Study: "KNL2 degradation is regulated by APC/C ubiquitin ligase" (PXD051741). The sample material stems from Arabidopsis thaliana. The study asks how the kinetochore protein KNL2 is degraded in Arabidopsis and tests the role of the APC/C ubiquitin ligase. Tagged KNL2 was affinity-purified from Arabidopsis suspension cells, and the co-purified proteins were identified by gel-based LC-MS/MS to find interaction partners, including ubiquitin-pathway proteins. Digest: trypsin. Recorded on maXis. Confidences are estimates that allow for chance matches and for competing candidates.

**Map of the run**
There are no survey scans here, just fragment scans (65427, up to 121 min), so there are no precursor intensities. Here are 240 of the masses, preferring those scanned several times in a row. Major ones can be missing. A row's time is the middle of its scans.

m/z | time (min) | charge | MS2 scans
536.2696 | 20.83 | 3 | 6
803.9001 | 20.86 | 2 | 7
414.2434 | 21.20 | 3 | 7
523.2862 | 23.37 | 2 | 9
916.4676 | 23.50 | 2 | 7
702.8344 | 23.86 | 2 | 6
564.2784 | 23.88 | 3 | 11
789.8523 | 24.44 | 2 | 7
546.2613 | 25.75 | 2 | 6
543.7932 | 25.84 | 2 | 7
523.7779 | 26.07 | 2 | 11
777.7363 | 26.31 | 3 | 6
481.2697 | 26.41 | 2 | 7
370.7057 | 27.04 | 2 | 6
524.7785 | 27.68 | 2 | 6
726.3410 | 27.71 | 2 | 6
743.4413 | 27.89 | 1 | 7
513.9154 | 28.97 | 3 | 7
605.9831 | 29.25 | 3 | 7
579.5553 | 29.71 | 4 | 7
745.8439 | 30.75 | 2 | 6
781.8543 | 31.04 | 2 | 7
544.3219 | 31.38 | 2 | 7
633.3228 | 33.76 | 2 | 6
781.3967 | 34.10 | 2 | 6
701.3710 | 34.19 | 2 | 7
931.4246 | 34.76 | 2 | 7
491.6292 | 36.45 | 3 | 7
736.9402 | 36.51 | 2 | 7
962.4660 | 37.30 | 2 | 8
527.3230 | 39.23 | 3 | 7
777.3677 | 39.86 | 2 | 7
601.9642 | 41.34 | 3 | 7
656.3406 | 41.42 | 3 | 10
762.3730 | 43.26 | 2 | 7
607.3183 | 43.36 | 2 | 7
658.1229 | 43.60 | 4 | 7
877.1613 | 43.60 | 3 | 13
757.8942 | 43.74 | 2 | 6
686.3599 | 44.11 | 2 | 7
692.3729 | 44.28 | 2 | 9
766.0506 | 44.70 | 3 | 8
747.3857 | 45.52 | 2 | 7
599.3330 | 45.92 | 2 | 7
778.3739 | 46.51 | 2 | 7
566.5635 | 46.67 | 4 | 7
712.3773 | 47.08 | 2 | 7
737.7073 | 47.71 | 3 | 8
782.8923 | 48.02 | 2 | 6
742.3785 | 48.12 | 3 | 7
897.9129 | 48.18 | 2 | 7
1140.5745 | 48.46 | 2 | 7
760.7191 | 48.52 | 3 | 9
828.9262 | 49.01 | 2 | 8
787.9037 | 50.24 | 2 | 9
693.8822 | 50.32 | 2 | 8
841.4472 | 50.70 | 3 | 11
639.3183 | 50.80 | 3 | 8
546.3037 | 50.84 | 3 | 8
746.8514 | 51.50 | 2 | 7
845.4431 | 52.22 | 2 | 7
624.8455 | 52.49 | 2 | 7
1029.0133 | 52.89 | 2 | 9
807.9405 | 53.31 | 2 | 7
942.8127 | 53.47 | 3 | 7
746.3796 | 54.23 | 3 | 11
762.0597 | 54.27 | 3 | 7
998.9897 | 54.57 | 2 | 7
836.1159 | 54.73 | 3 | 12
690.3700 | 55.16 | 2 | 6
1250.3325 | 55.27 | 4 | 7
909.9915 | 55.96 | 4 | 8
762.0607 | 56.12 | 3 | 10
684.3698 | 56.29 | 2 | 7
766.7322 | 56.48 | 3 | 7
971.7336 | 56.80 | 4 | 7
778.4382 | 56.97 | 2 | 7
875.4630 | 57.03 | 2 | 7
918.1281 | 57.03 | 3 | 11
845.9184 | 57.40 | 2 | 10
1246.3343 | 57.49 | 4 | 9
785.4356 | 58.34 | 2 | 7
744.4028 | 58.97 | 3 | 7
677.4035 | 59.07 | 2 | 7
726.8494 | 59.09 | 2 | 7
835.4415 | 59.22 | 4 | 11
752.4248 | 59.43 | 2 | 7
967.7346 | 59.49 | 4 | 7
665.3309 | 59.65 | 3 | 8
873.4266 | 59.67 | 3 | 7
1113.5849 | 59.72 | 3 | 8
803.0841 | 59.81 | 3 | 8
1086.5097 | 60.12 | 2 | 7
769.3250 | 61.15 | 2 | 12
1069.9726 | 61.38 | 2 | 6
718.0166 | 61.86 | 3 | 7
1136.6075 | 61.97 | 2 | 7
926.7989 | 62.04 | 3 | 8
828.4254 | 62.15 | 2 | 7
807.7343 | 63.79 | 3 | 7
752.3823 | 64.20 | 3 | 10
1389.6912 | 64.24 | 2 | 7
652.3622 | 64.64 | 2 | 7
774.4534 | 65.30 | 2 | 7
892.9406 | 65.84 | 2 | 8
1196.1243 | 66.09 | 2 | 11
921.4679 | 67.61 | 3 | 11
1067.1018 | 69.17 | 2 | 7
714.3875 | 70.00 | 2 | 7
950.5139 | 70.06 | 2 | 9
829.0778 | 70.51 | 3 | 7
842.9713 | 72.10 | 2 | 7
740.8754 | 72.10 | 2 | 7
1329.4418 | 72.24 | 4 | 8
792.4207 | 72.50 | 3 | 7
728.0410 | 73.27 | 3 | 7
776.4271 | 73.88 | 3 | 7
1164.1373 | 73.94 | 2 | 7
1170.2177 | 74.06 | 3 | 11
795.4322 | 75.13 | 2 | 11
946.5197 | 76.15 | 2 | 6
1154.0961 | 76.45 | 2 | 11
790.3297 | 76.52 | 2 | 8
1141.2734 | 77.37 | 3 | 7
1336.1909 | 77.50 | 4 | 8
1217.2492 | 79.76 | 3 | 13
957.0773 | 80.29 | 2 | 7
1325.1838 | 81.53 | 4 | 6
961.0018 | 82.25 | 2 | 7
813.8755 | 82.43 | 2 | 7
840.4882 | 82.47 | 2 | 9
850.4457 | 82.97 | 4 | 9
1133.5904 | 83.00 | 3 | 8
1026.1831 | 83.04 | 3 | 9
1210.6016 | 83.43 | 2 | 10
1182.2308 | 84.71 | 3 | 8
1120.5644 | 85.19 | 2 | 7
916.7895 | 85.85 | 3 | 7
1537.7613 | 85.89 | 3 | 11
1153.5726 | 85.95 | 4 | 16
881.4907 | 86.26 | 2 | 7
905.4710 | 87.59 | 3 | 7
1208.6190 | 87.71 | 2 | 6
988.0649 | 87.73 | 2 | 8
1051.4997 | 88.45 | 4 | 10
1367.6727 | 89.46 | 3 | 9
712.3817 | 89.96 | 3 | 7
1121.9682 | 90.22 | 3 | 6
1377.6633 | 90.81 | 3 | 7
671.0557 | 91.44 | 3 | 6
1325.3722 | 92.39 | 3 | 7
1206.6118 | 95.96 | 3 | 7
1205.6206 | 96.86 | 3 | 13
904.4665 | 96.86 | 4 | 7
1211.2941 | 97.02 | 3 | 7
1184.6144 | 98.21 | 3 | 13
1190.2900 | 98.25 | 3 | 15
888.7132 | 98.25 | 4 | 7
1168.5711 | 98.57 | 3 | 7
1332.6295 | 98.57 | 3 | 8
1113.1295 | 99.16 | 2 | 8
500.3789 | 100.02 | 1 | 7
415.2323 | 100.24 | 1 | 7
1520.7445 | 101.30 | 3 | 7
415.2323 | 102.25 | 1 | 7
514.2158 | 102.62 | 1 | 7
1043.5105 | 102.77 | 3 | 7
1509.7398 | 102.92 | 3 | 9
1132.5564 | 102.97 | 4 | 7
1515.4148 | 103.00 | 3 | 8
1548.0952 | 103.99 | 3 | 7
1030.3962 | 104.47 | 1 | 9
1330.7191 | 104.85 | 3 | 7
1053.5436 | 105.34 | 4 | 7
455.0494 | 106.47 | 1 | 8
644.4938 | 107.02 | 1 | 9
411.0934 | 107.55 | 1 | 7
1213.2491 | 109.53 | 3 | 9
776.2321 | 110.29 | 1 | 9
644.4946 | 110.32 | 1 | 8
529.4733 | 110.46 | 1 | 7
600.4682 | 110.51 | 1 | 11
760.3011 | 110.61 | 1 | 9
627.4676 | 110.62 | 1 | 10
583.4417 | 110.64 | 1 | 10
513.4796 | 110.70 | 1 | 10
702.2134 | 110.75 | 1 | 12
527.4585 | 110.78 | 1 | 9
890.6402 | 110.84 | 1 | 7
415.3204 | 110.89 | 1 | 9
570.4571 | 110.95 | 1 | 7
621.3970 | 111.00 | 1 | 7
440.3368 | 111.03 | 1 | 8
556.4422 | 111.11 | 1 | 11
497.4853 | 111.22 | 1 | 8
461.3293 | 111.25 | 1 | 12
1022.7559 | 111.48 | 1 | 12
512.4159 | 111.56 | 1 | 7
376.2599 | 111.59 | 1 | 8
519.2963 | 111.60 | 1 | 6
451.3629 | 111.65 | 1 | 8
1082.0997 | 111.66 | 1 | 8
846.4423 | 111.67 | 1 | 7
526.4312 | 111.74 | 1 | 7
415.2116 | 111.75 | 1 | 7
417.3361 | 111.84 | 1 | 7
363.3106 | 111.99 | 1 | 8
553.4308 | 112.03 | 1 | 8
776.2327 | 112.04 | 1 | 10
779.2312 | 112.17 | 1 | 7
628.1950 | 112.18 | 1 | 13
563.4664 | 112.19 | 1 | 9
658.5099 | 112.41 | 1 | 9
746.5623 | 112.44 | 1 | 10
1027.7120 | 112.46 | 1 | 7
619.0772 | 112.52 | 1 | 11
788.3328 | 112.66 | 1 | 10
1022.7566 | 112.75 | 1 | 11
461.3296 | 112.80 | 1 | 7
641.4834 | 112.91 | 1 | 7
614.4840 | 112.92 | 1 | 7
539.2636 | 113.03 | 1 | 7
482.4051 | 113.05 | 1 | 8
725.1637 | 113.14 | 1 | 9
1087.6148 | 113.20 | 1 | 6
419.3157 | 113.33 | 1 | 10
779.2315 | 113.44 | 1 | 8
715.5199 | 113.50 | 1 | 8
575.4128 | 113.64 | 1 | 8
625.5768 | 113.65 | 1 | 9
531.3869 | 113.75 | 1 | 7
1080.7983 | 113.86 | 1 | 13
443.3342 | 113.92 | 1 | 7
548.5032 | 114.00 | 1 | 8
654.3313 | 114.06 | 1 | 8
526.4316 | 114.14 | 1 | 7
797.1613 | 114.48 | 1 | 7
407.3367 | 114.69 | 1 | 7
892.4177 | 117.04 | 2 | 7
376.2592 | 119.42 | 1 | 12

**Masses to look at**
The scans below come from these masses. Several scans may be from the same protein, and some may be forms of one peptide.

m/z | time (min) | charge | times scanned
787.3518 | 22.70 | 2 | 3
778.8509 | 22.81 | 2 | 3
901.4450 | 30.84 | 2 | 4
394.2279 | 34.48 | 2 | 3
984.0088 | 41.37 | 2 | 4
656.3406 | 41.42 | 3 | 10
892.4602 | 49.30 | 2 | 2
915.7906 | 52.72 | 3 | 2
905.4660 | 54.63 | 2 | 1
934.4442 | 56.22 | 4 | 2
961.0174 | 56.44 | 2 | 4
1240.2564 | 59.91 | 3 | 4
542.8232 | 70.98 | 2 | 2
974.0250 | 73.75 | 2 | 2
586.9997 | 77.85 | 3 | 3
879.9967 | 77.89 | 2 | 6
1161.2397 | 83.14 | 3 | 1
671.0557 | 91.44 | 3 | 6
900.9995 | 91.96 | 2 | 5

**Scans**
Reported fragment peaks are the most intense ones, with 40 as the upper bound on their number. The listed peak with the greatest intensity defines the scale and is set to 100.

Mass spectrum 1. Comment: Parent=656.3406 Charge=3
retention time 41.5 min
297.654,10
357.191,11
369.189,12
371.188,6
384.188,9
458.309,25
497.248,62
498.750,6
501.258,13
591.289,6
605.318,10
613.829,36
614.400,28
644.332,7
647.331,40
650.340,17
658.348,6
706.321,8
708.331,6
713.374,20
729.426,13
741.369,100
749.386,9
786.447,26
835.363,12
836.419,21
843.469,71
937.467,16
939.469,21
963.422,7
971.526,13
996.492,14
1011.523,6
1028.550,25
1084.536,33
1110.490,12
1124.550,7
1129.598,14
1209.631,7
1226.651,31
Peak labels: b5++ (297.654), b3 (369.189), b6++ (371.188), internal PTGQ (384.188), y4 (458.309), b4 (497.248), b9++ (498.750), b11++ (591.289), y13-NH3++ (605.318), y13++ (613.829), y6 (614.400), parent-H2O+++ (650.340), a6 (713.374), y7 (729.426), b6 (741.369), y8 (786.447), y9 (843.469), b8 (939.469), y10 (971.526), b9 (996.492), y11-NH3 (1011.523), y11 (1028.550), b10 (1124.550), y12 (1129.598), y13-NH3 (1209.631), y13 (1226.651)
Sequence: RPDQPFPTGQGGDGVGLLR
Confidence: 99%
Source protein: Coatomer subunit delta (At5g05010, Q93Y22)

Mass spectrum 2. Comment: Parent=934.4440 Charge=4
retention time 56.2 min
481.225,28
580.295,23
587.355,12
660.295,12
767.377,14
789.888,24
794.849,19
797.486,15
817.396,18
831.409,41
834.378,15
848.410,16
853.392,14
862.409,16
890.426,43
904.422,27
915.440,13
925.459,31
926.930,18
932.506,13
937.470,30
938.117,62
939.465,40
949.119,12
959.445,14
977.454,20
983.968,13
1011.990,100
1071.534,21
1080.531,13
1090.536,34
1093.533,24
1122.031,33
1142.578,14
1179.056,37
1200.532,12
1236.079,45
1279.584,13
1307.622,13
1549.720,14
Peak labels: y5 (587.355), y23+++ (767.377), y7 (797.486), y27+++ (853.392), b8 (890.426), y30+++ (949.119), b9-H2O (959.445), b9 (977.454), y20++ (1011.990), b10 (1090.536), y21++ (1093.533), y22++ (1122.031), y24++ (1179.056), y26++ (1236.079), y27++ (1279.584), b17 (1549.720)
Sequence: LESGFNELSISSGGGGGYGSGSGFGM[Oxidation]ISDVDPINTKPK
Confidence: 90%
Source protein: Coatomer subunit delta (At5g05010, Q93Y22)

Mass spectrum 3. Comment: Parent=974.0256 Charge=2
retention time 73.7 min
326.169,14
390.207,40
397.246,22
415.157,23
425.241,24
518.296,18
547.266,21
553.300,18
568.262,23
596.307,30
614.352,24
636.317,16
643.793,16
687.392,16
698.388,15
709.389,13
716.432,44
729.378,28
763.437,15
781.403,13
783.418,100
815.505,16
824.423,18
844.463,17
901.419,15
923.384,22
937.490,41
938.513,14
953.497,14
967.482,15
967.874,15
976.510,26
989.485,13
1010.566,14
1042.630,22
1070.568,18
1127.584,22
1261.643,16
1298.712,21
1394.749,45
Peak labels: b5 (596.307), b6 (709.389), y7 (783.418), b7 (824.423), b8 (937.490), y9 (1010.566)
Sequence: [Delta:H(2)C(2)]-VLQNDIDLLNPPAELEK
Confidence: 40%
Source protein: Small ribosomal subunit protein eS27z (RPS27A, O64650) (or a close relative), if the peptide is right

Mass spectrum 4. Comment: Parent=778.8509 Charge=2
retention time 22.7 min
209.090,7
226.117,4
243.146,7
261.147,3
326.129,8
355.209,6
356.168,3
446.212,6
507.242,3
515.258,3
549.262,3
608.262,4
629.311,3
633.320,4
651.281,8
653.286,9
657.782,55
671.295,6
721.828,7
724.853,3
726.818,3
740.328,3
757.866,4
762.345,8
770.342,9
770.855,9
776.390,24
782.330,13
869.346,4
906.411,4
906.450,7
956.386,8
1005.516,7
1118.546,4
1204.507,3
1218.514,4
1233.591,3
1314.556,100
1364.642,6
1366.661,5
Peak labels: b2-NH3 (226.117), b2 (243.146), y5 (507.242), y7 (651.281), y14++ (657.782), y15++ (721.828), parent-NH3++ (770.342), y8 (782.330), y9 (869.346), b9 (906.411), y10 (956.386), y14 (1314.556)
Sequence: NKPGGFSSMGSMGSGR
Confidence: 90%
Source protein: Coatomer subunit delta (At5g05010, Q93Y22)

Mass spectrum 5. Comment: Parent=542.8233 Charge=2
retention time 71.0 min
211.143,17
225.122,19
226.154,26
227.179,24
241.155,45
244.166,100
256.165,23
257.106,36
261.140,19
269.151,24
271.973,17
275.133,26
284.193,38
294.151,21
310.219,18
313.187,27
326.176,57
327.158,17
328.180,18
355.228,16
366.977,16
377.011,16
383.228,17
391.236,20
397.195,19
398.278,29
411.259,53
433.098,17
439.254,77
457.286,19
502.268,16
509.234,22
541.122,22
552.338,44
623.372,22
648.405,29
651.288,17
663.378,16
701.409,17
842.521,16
Peak labels: y2-H2O (226.154), a2 (241.155), y2 (244.166), internal LAA (256.165), b2 (269.151), b3 (326.176), y3 (391.236), a4 (411.259), b4 (439.254), b5 (552.338), b6 (623.372)
Sequence: [Delta:H(2)C(2)]-IEGLLAAFPK
Confidence: 90%
Source protein: Coatomer subunit delta (At5g05010, Q93Y22)

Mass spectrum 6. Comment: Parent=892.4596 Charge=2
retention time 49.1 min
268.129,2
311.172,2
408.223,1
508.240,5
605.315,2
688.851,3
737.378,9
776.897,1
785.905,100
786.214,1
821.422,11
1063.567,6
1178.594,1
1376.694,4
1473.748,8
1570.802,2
Peak labels: b4 (311.172), b5 (408.223), internal PPPTD (508.240), y5 (605.315), y12++ (688.851), y13++ (737.378), y14-H2O++ (776.897), y14++ (785.905), y15++ (821.422), y9 (1063.567), y10 (1178.594), y12 (1376.694), y13 (1473.748), y14 (1570.802)
Sequence: AAAPPPTDPFTLTVEEK
Confidence: 90%
Source protein: Coatomer subunit delta (At5g05010, Q93Y22)

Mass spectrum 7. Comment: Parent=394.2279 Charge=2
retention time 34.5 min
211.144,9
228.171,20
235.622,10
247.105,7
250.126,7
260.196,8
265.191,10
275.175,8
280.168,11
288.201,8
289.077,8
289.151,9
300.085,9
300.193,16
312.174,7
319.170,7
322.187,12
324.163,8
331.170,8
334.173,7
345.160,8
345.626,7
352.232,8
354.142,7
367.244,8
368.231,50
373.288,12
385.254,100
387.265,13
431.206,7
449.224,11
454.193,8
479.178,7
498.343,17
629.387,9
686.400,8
Peak labels: internal IP (211.144), y2 (288.201), y3-H2O (367.244), y3-NH3 (368.231), y3 (385.254), y4 (498.343), y5 (629.387), y6 (686.400)
Sequence: TGMIPLR
Confidence: 99%
Source protein: Coatomer subunit delta (At5g05010, Q93Y22)

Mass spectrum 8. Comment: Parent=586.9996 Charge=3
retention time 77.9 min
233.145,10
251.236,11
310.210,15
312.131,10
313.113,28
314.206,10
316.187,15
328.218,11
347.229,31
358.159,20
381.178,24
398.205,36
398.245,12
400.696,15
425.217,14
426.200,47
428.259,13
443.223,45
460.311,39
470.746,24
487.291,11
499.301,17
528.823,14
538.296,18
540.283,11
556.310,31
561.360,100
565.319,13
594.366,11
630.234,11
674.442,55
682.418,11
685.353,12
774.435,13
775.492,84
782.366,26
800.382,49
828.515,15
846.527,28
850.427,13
Peak labels: b3-H2O (312.131), b3-NH3 (313.113), internal LLS (314.206), internal TLT (316.187), y3 (347.229), internal LED (358.159), b4-H2O (425.217), b4-NH3 (426.200), b4 (443.223), y4 (460.311), y10-H2O++ (528.823), b5-H2O (538.296), b5 (556.310), y5 (561.360), y6 (674.442), b6 (685.353), y7 (775.492), b7-H2O (782.366), b7 (800.382), y8-H2O (828.515), y8 (846.527)
Sequence: QSNILEDLATLTLLSK
Confidence: 99%
Source protein: Coatomer subunit delta (At5g05010, Q93Y22)

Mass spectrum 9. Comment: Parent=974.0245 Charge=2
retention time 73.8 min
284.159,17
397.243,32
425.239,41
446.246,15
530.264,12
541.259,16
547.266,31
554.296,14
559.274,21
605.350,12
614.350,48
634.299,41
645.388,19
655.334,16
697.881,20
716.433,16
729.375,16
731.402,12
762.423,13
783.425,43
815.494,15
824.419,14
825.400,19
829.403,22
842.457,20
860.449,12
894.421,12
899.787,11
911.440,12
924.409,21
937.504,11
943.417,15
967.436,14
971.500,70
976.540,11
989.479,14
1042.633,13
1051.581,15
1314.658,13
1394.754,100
Peak labels: y7 (783.425), b7 (824.419), b8 (937.504)
Sequence: [Delta:H(2)C(2)]-VLQNDIDLLNPPAELEK
Confidence: 35%
Source protein: Small ribosomal subunit protein eS27z (RPS27A, O64650) (or a close relative), if the peptide is right

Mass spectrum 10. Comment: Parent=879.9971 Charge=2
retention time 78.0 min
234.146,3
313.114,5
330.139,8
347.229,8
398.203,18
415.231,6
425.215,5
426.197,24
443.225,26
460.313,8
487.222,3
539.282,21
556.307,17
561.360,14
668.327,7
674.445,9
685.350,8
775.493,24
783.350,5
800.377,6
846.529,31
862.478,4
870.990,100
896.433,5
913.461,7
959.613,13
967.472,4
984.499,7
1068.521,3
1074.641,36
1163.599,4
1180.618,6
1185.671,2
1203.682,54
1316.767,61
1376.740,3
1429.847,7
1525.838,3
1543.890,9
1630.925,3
Same neutral mass as scan 8, at another charge and at about the same time. Shared peaks include that scan's b6, b7, y3, y4, y5, y6, y7 and y8.
Peak labels: y2 (234.146), b3-NH3 (313.114), b3 (330.139), y3 (347.229), a4 (415.231), b4-H2O (425.215), b4-NH3 (426.197), b4 (443.225), y4 (460.313), b5-NH3 (539.282), b5 (556.307), y5 (561.360), b6-NH3 (668.327), y6 (674.445), b6 (685.350), y7 (775.493), b7-NH3 (783.350), b7 (800.377), y8 (846.529), parent-H2O++ (870.990), b8-NH3 (896.433), b8 (913.461), y9 (959.613), b9-NH3 (967.472), b9 (984.499), b10-NH3 (1068.521), y10 (1074.641), b11-H2O (1180.618), y11-H2O (1185.671), y11 (1203.682), y12 (1316.767), y13 (1429.847), b14 (1525.838), y14 (1543.890), y15 (1630.925)
Sequence: QSNILEDLATLTLLSK
Confidence: 99%
Source protein: Coatomer subunit delta (At5g05010, Q93Y22)

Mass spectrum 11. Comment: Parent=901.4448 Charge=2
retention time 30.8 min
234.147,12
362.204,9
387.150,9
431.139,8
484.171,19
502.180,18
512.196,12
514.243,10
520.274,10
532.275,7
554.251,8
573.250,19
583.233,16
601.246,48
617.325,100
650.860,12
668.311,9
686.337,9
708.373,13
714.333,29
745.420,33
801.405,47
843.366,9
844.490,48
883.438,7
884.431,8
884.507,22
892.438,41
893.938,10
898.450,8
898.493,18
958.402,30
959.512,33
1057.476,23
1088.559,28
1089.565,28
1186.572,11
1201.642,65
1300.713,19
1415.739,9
Peak labels: y2 (234.147), y3 (362.204), b4 (387.150), internal EGED (431.139), b5-H2O (484.171), b5 (502.180), y5 (520.274), a6 (573.250), b6-H2O (583.233), b6 (601.246), y6 (617.325), y12++ (650.860), a7 (686.337), y13++ (708.373), b7 (714.333), y7 (745.420), y15++ (801.405), b8 (843.366), y8 (844.490), parent-H2O++ (892.438), b9 (958.402), y9 (959.512), b10 (1057.476), y10 (1088.559), y10 isotope (1089.565), y11 (1201.642), y12 (1300.713), y13 (1415.739)
Sequence: AEGEDVIEDVKPTGQSK
Confidence: 99%
Source protein: Coatomer subunit delta (At5g05010, Q93Y22)

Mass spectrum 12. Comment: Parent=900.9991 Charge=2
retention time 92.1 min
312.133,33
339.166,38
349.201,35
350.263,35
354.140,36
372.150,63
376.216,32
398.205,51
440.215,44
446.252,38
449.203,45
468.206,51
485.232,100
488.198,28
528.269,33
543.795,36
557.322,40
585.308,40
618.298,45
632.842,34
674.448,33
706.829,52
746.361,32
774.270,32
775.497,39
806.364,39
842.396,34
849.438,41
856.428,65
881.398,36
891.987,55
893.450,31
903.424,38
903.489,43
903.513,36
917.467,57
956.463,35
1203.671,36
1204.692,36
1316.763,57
Peak labels: b3-H2O (354.140), b3 (372.150), b4-NH3 (468.206), b4 (485.232), y6 (674.448), y7 (775.497), b7 (842.396), parent-H2O++ (891.987), y11 (1203.671), y12 (1316.763)
Sequence: [Acetyl]-QSNILEDLATLTLLSK
Confidence: 40%
Source protein: Coatomer subunit delta (At5g05010, Q93Y22), if the peptide is right

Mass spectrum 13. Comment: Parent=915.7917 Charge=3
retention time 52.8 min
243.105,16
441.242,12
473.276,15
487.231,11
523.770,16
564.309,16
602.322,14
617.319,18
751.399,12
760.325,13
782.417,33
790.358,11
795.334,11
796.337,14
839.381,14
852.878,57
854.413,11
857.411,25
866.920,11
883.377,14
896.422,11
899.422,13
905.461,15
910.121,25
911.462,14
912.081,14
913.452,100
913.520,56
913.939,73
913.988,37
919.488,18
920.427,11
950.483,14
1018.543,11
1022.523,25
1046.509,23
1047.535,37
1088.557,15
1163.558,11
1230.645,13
Peak labels: b2 (243.105), b4 (487.231), y6 (617.319), y16-NH3++ (857.411), parent-NH3+++ (910.121), y10 (1088.557)
Sequence: NQLMESLKAEGEDVIEDVKPTGQSK
Confidence: 60%
Source protein: Coatomer subunit delta (At5g05010, Q93Y22), if the peptide is right

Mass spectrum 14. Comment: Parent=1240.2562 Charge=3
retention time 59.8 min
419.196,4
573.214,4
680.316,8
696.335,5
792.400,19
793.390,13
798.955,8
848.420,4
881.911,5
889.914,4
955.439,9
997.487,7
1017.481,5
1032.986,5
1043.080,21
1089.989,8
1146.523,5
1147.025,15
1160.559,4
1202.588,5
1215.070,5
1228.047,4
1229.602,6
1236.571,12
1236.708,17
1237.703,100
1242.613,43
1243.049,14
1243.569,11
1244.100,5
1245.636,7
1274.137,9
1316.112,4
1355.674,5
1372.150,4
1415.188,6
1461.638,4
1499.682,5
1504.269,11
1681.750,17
Peak labels: b11-NH3 (1160.559), y30++ (1415.188)
Sequence: LESGFNELSISSGGGGGYGSGSGFGMISDVDPINTKPK
Confidence: 60%
Source protein: Coatomer subunit delta (At5g05010, Q93Y22), if the peptide is right

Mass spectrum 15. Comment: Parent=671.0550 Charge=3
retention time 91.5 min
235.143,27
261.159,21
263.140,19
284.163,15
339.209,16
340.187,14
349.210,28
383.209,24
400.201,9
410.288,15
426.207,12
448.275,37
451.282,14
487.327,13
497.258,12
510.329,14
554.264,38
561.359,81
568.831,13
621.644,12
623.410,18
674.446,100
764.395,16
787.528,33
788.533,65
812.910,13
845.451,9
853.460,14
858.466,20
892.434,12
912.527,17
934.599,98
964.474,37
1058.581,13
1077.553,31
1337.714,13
Peak labels: a2 (235.143), internal LF (261.159), b2 (263.140), internal PIE (340.187), y3 (349.210), b3 (426.207), y4 (448.275), internal LFLL (487.327), b4 (554.264), y5 (561.359), y6 (674.446), b6 (764.395), y7 (787.528), y8 (934.599), b8 (964.474), b9 (1077.553), b11 (1337.714)
Sequence: YVYQPIEALFLLLVTTK
Confidence: 99%
Source protein: Coatomer subunit delta (At5g05010, Q93Y22)

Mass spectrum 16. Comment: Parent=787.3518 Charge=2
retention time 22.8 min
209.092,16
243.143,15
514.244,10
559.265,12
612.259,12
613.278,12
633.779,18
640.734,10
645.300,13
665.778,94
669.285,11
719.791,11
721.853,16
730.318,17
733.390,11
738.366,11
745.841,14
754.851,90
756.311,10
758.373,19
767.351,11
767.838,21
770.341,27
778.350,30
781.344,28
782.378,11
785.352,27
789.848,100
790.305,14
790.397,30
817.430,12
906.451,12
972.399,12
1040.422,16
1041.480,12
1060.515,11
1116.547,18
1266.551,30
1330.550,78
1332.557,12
Peak labels: b2 (243.143), y14-CH4SO++ (633.779), y14++ (665.778), parent-CH4SO++ (754.851), parent-NH3++ (778.350), y10 (972.399), y14-CH4SO (1266.551), y14 (1330.550)
Sequence: NKPGGFSSM[Oxidation]GSMGSGR picked at isotope +1
Confidence: 20%
Competing matches: NKPGGFSSMGSM[Oxidation]GSGR picked at isotope +1 [10%]
Too few site-determining ions to place the modification firmly.
Source protein: Coatomer subunit delta (At5g05010, Q93Y22), if the peptide is right

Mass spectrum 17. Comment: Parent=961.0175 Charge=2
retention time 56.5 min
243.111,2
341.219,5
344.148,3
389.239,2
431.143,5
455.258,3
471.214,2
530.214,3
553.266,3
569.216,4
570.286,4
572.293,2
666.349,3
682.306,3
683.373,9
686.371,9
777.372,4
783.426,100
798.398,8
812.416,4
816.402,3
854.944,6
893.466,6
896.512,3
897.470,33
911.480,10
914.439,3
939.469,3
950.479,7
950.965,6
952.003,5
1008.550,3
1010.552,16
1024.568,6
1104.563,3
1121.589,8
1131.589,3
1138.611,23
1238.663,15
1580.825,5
Peak labels: internal QN (243.111), b3 (341.219), internal DID (344.148), y3 (389.239), b4 (455.258), b5-NH3 (553.266), b5 (570.286), y5-NH3 (572.293), b6-NH3 (666.349), b6 (683.373), y6 (686.371), y7 (783.426), b7 (798.398), y15++ (854.944), b8-H2O (893.466), y8 (897.470), b8 (911.480), parent-H2O++ (952.003), y9 (1010.552), b9 (1024.568), b10-NH3 (1121.589), b10 (1138.611), y11 (1238.663), y14 (1580.825)
Sequence: VLQNDIDLLNPPAELEK
Confidence: 99%
Source protein: Small ribosomal subunit protein eS27z (RPS27A, O64650) (or a close relative)

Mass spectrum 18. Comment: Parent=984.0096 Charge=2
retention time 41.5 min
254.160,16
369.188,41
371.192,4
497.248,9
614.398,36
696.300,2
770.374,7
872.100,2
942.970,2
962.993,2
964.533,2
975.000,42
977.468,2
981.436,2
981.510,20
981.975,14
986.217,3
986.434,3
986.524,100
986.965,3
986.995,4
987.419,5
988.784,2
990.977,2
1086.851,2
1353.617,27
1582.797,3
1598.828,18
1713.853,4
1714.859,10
The same neutral mass as scan 1, in a different charge state and at about the same time. The peaks in common include scan 1's b3, b4 and y6.
Peak labels: b2 (254.160), b3 (369.188), b4 (497.248), y6 (614.398), parent-H2O++ (975.000), b13 (1353.617), y16 (1598.828), y17 (1713.853)
Sequence: RPDQPFPTGQGGDGVGLLR
Confidence: 60%
Source protein: Coatomer subunit delta (At5g05010, Q93Y22), if the peptide is right

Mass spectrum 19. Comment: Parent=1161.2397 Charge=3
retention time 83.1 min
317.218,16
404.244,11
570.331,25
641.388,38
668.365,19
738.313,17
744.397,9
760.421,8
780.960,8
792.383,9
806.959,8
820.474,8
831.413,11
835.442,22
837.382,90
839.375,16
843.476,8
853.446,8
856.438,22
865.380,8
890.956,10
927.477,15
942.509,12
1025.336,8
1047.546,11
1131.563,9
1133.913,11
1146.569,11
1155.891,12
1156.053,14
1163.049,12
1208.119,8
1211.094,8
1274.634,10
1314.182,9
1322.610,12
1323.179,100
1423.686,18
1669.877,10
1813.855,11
Peak labels: y3 (317.218), y6 (668.365), b7 (738.313), y16++ (835.442), b8 (837.382), y8 (856.438), y9 (927.477), y25-H2O++ (1314.182), y25++ (1323.179), y16 (1669.877)
Sequence: SGSMEFVVPPVDSSVFFPISVQFAATSTYSGLK
Confidence: 90%
Source protein: Coatomer subunit delta (At5g05010, Q93Y22)

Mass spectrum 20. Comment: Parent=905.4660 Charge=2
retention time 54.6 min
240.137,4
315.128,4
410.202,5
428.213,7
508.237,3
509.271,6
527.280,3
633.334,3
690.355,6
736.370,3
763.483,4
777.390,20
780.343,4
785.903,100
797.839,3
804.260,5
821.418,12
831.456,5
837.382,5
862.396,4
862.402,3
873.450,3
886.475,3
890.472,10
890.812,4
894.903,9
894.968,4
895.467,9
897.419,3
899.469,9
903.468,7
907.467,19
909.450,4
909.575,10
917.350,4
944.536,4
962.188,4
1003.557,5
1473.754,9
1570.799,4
Peak labels: -
Sequence: unknown

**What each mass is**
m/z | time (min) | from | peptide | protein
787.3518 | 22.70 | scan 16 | NKPGGFSSM[Oxidation]GSMGSGR picked at isotope +1 (only a guess) | At5g05010, if the peptide is right
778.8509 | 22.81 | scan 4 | NKPGGFSSMGSMGSGR | At5g05010
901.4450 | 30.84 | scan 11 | AEGEDVIEDVKPTGQSK | At5g05010
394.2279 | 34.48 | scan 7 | TGMIPLR | At5g05010
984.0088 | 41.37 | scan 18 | RPDQPFPTGQGGDGVGLLR (uncertain) | At5g05010, if the peptide is right
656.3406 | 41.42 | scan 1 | RPDQPFPTGQGGDGVGLLR | At5g05010
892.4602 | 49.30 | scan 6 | AAAPPPTDPFTLTVEEK | At5g05010
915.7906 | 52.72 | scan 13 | NQLMESLKAEGEDVIEDVKPTGQSK (uncertain) | At5g05010, if the peptide is right
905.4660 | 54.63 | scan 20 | no label | -
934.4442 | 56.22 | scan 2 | LESGFNELSISSGGGGGYGSGSGFGM[Oxidation]ISDVDPINTKPK | At5g05010
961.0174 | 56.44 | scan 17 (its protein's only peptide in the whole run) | VLQNDIDLLNPPAELEK | RPS27A (or a close relative) (rests on one peptide)
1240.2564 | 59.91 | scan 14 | LESGFNELSISSGGGGGYGSGSGFGMISDVDPINTKPK (uncertain) | At5g05010, if the peptide is right
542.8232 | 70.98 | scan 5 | [Delta:H(2)C(2)]-IEGLLAAFPK | At5g05010
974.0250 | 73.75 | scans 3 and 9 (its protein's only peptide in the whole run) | [Delta:H(2)C(2)]-VLQNDIDLLNPPAELEK (only a guess) | RPS27A (or a close relative), if the peptide is right (rests on one peptide)
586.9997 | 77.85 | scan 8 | QSNILEDLATLTLLSK | At5g05010
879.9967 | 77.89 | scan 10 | QSNILEDLATLTLLSK | At5g05010
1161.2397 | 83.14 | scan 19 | SGSMEFVVPPVDSSVFFPISVQFAATSTYSGLK | At5g05010
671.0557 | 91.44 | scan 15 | YVYQPIEALFLLLVTTK | At5g05010
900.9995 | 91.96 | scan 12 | [Acetyl]-QSNILEDLATLTLLSK (only a guess) | At5g05010, if the peptide is right

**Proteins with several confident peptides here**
- Scans 1, 2, 4, 5, 6, 7, 8, 10, 11, 15 and 19: 10 peptides of Coatomer subunit delta (At5g05010, Q93Y22). These scans cover residues 29-38, 56-88, 174-227, 259-292, 359-377, 464-496 and 498-504 of its 527 residues. Scans 12, 13, 14, 16 and 18 may belong here too.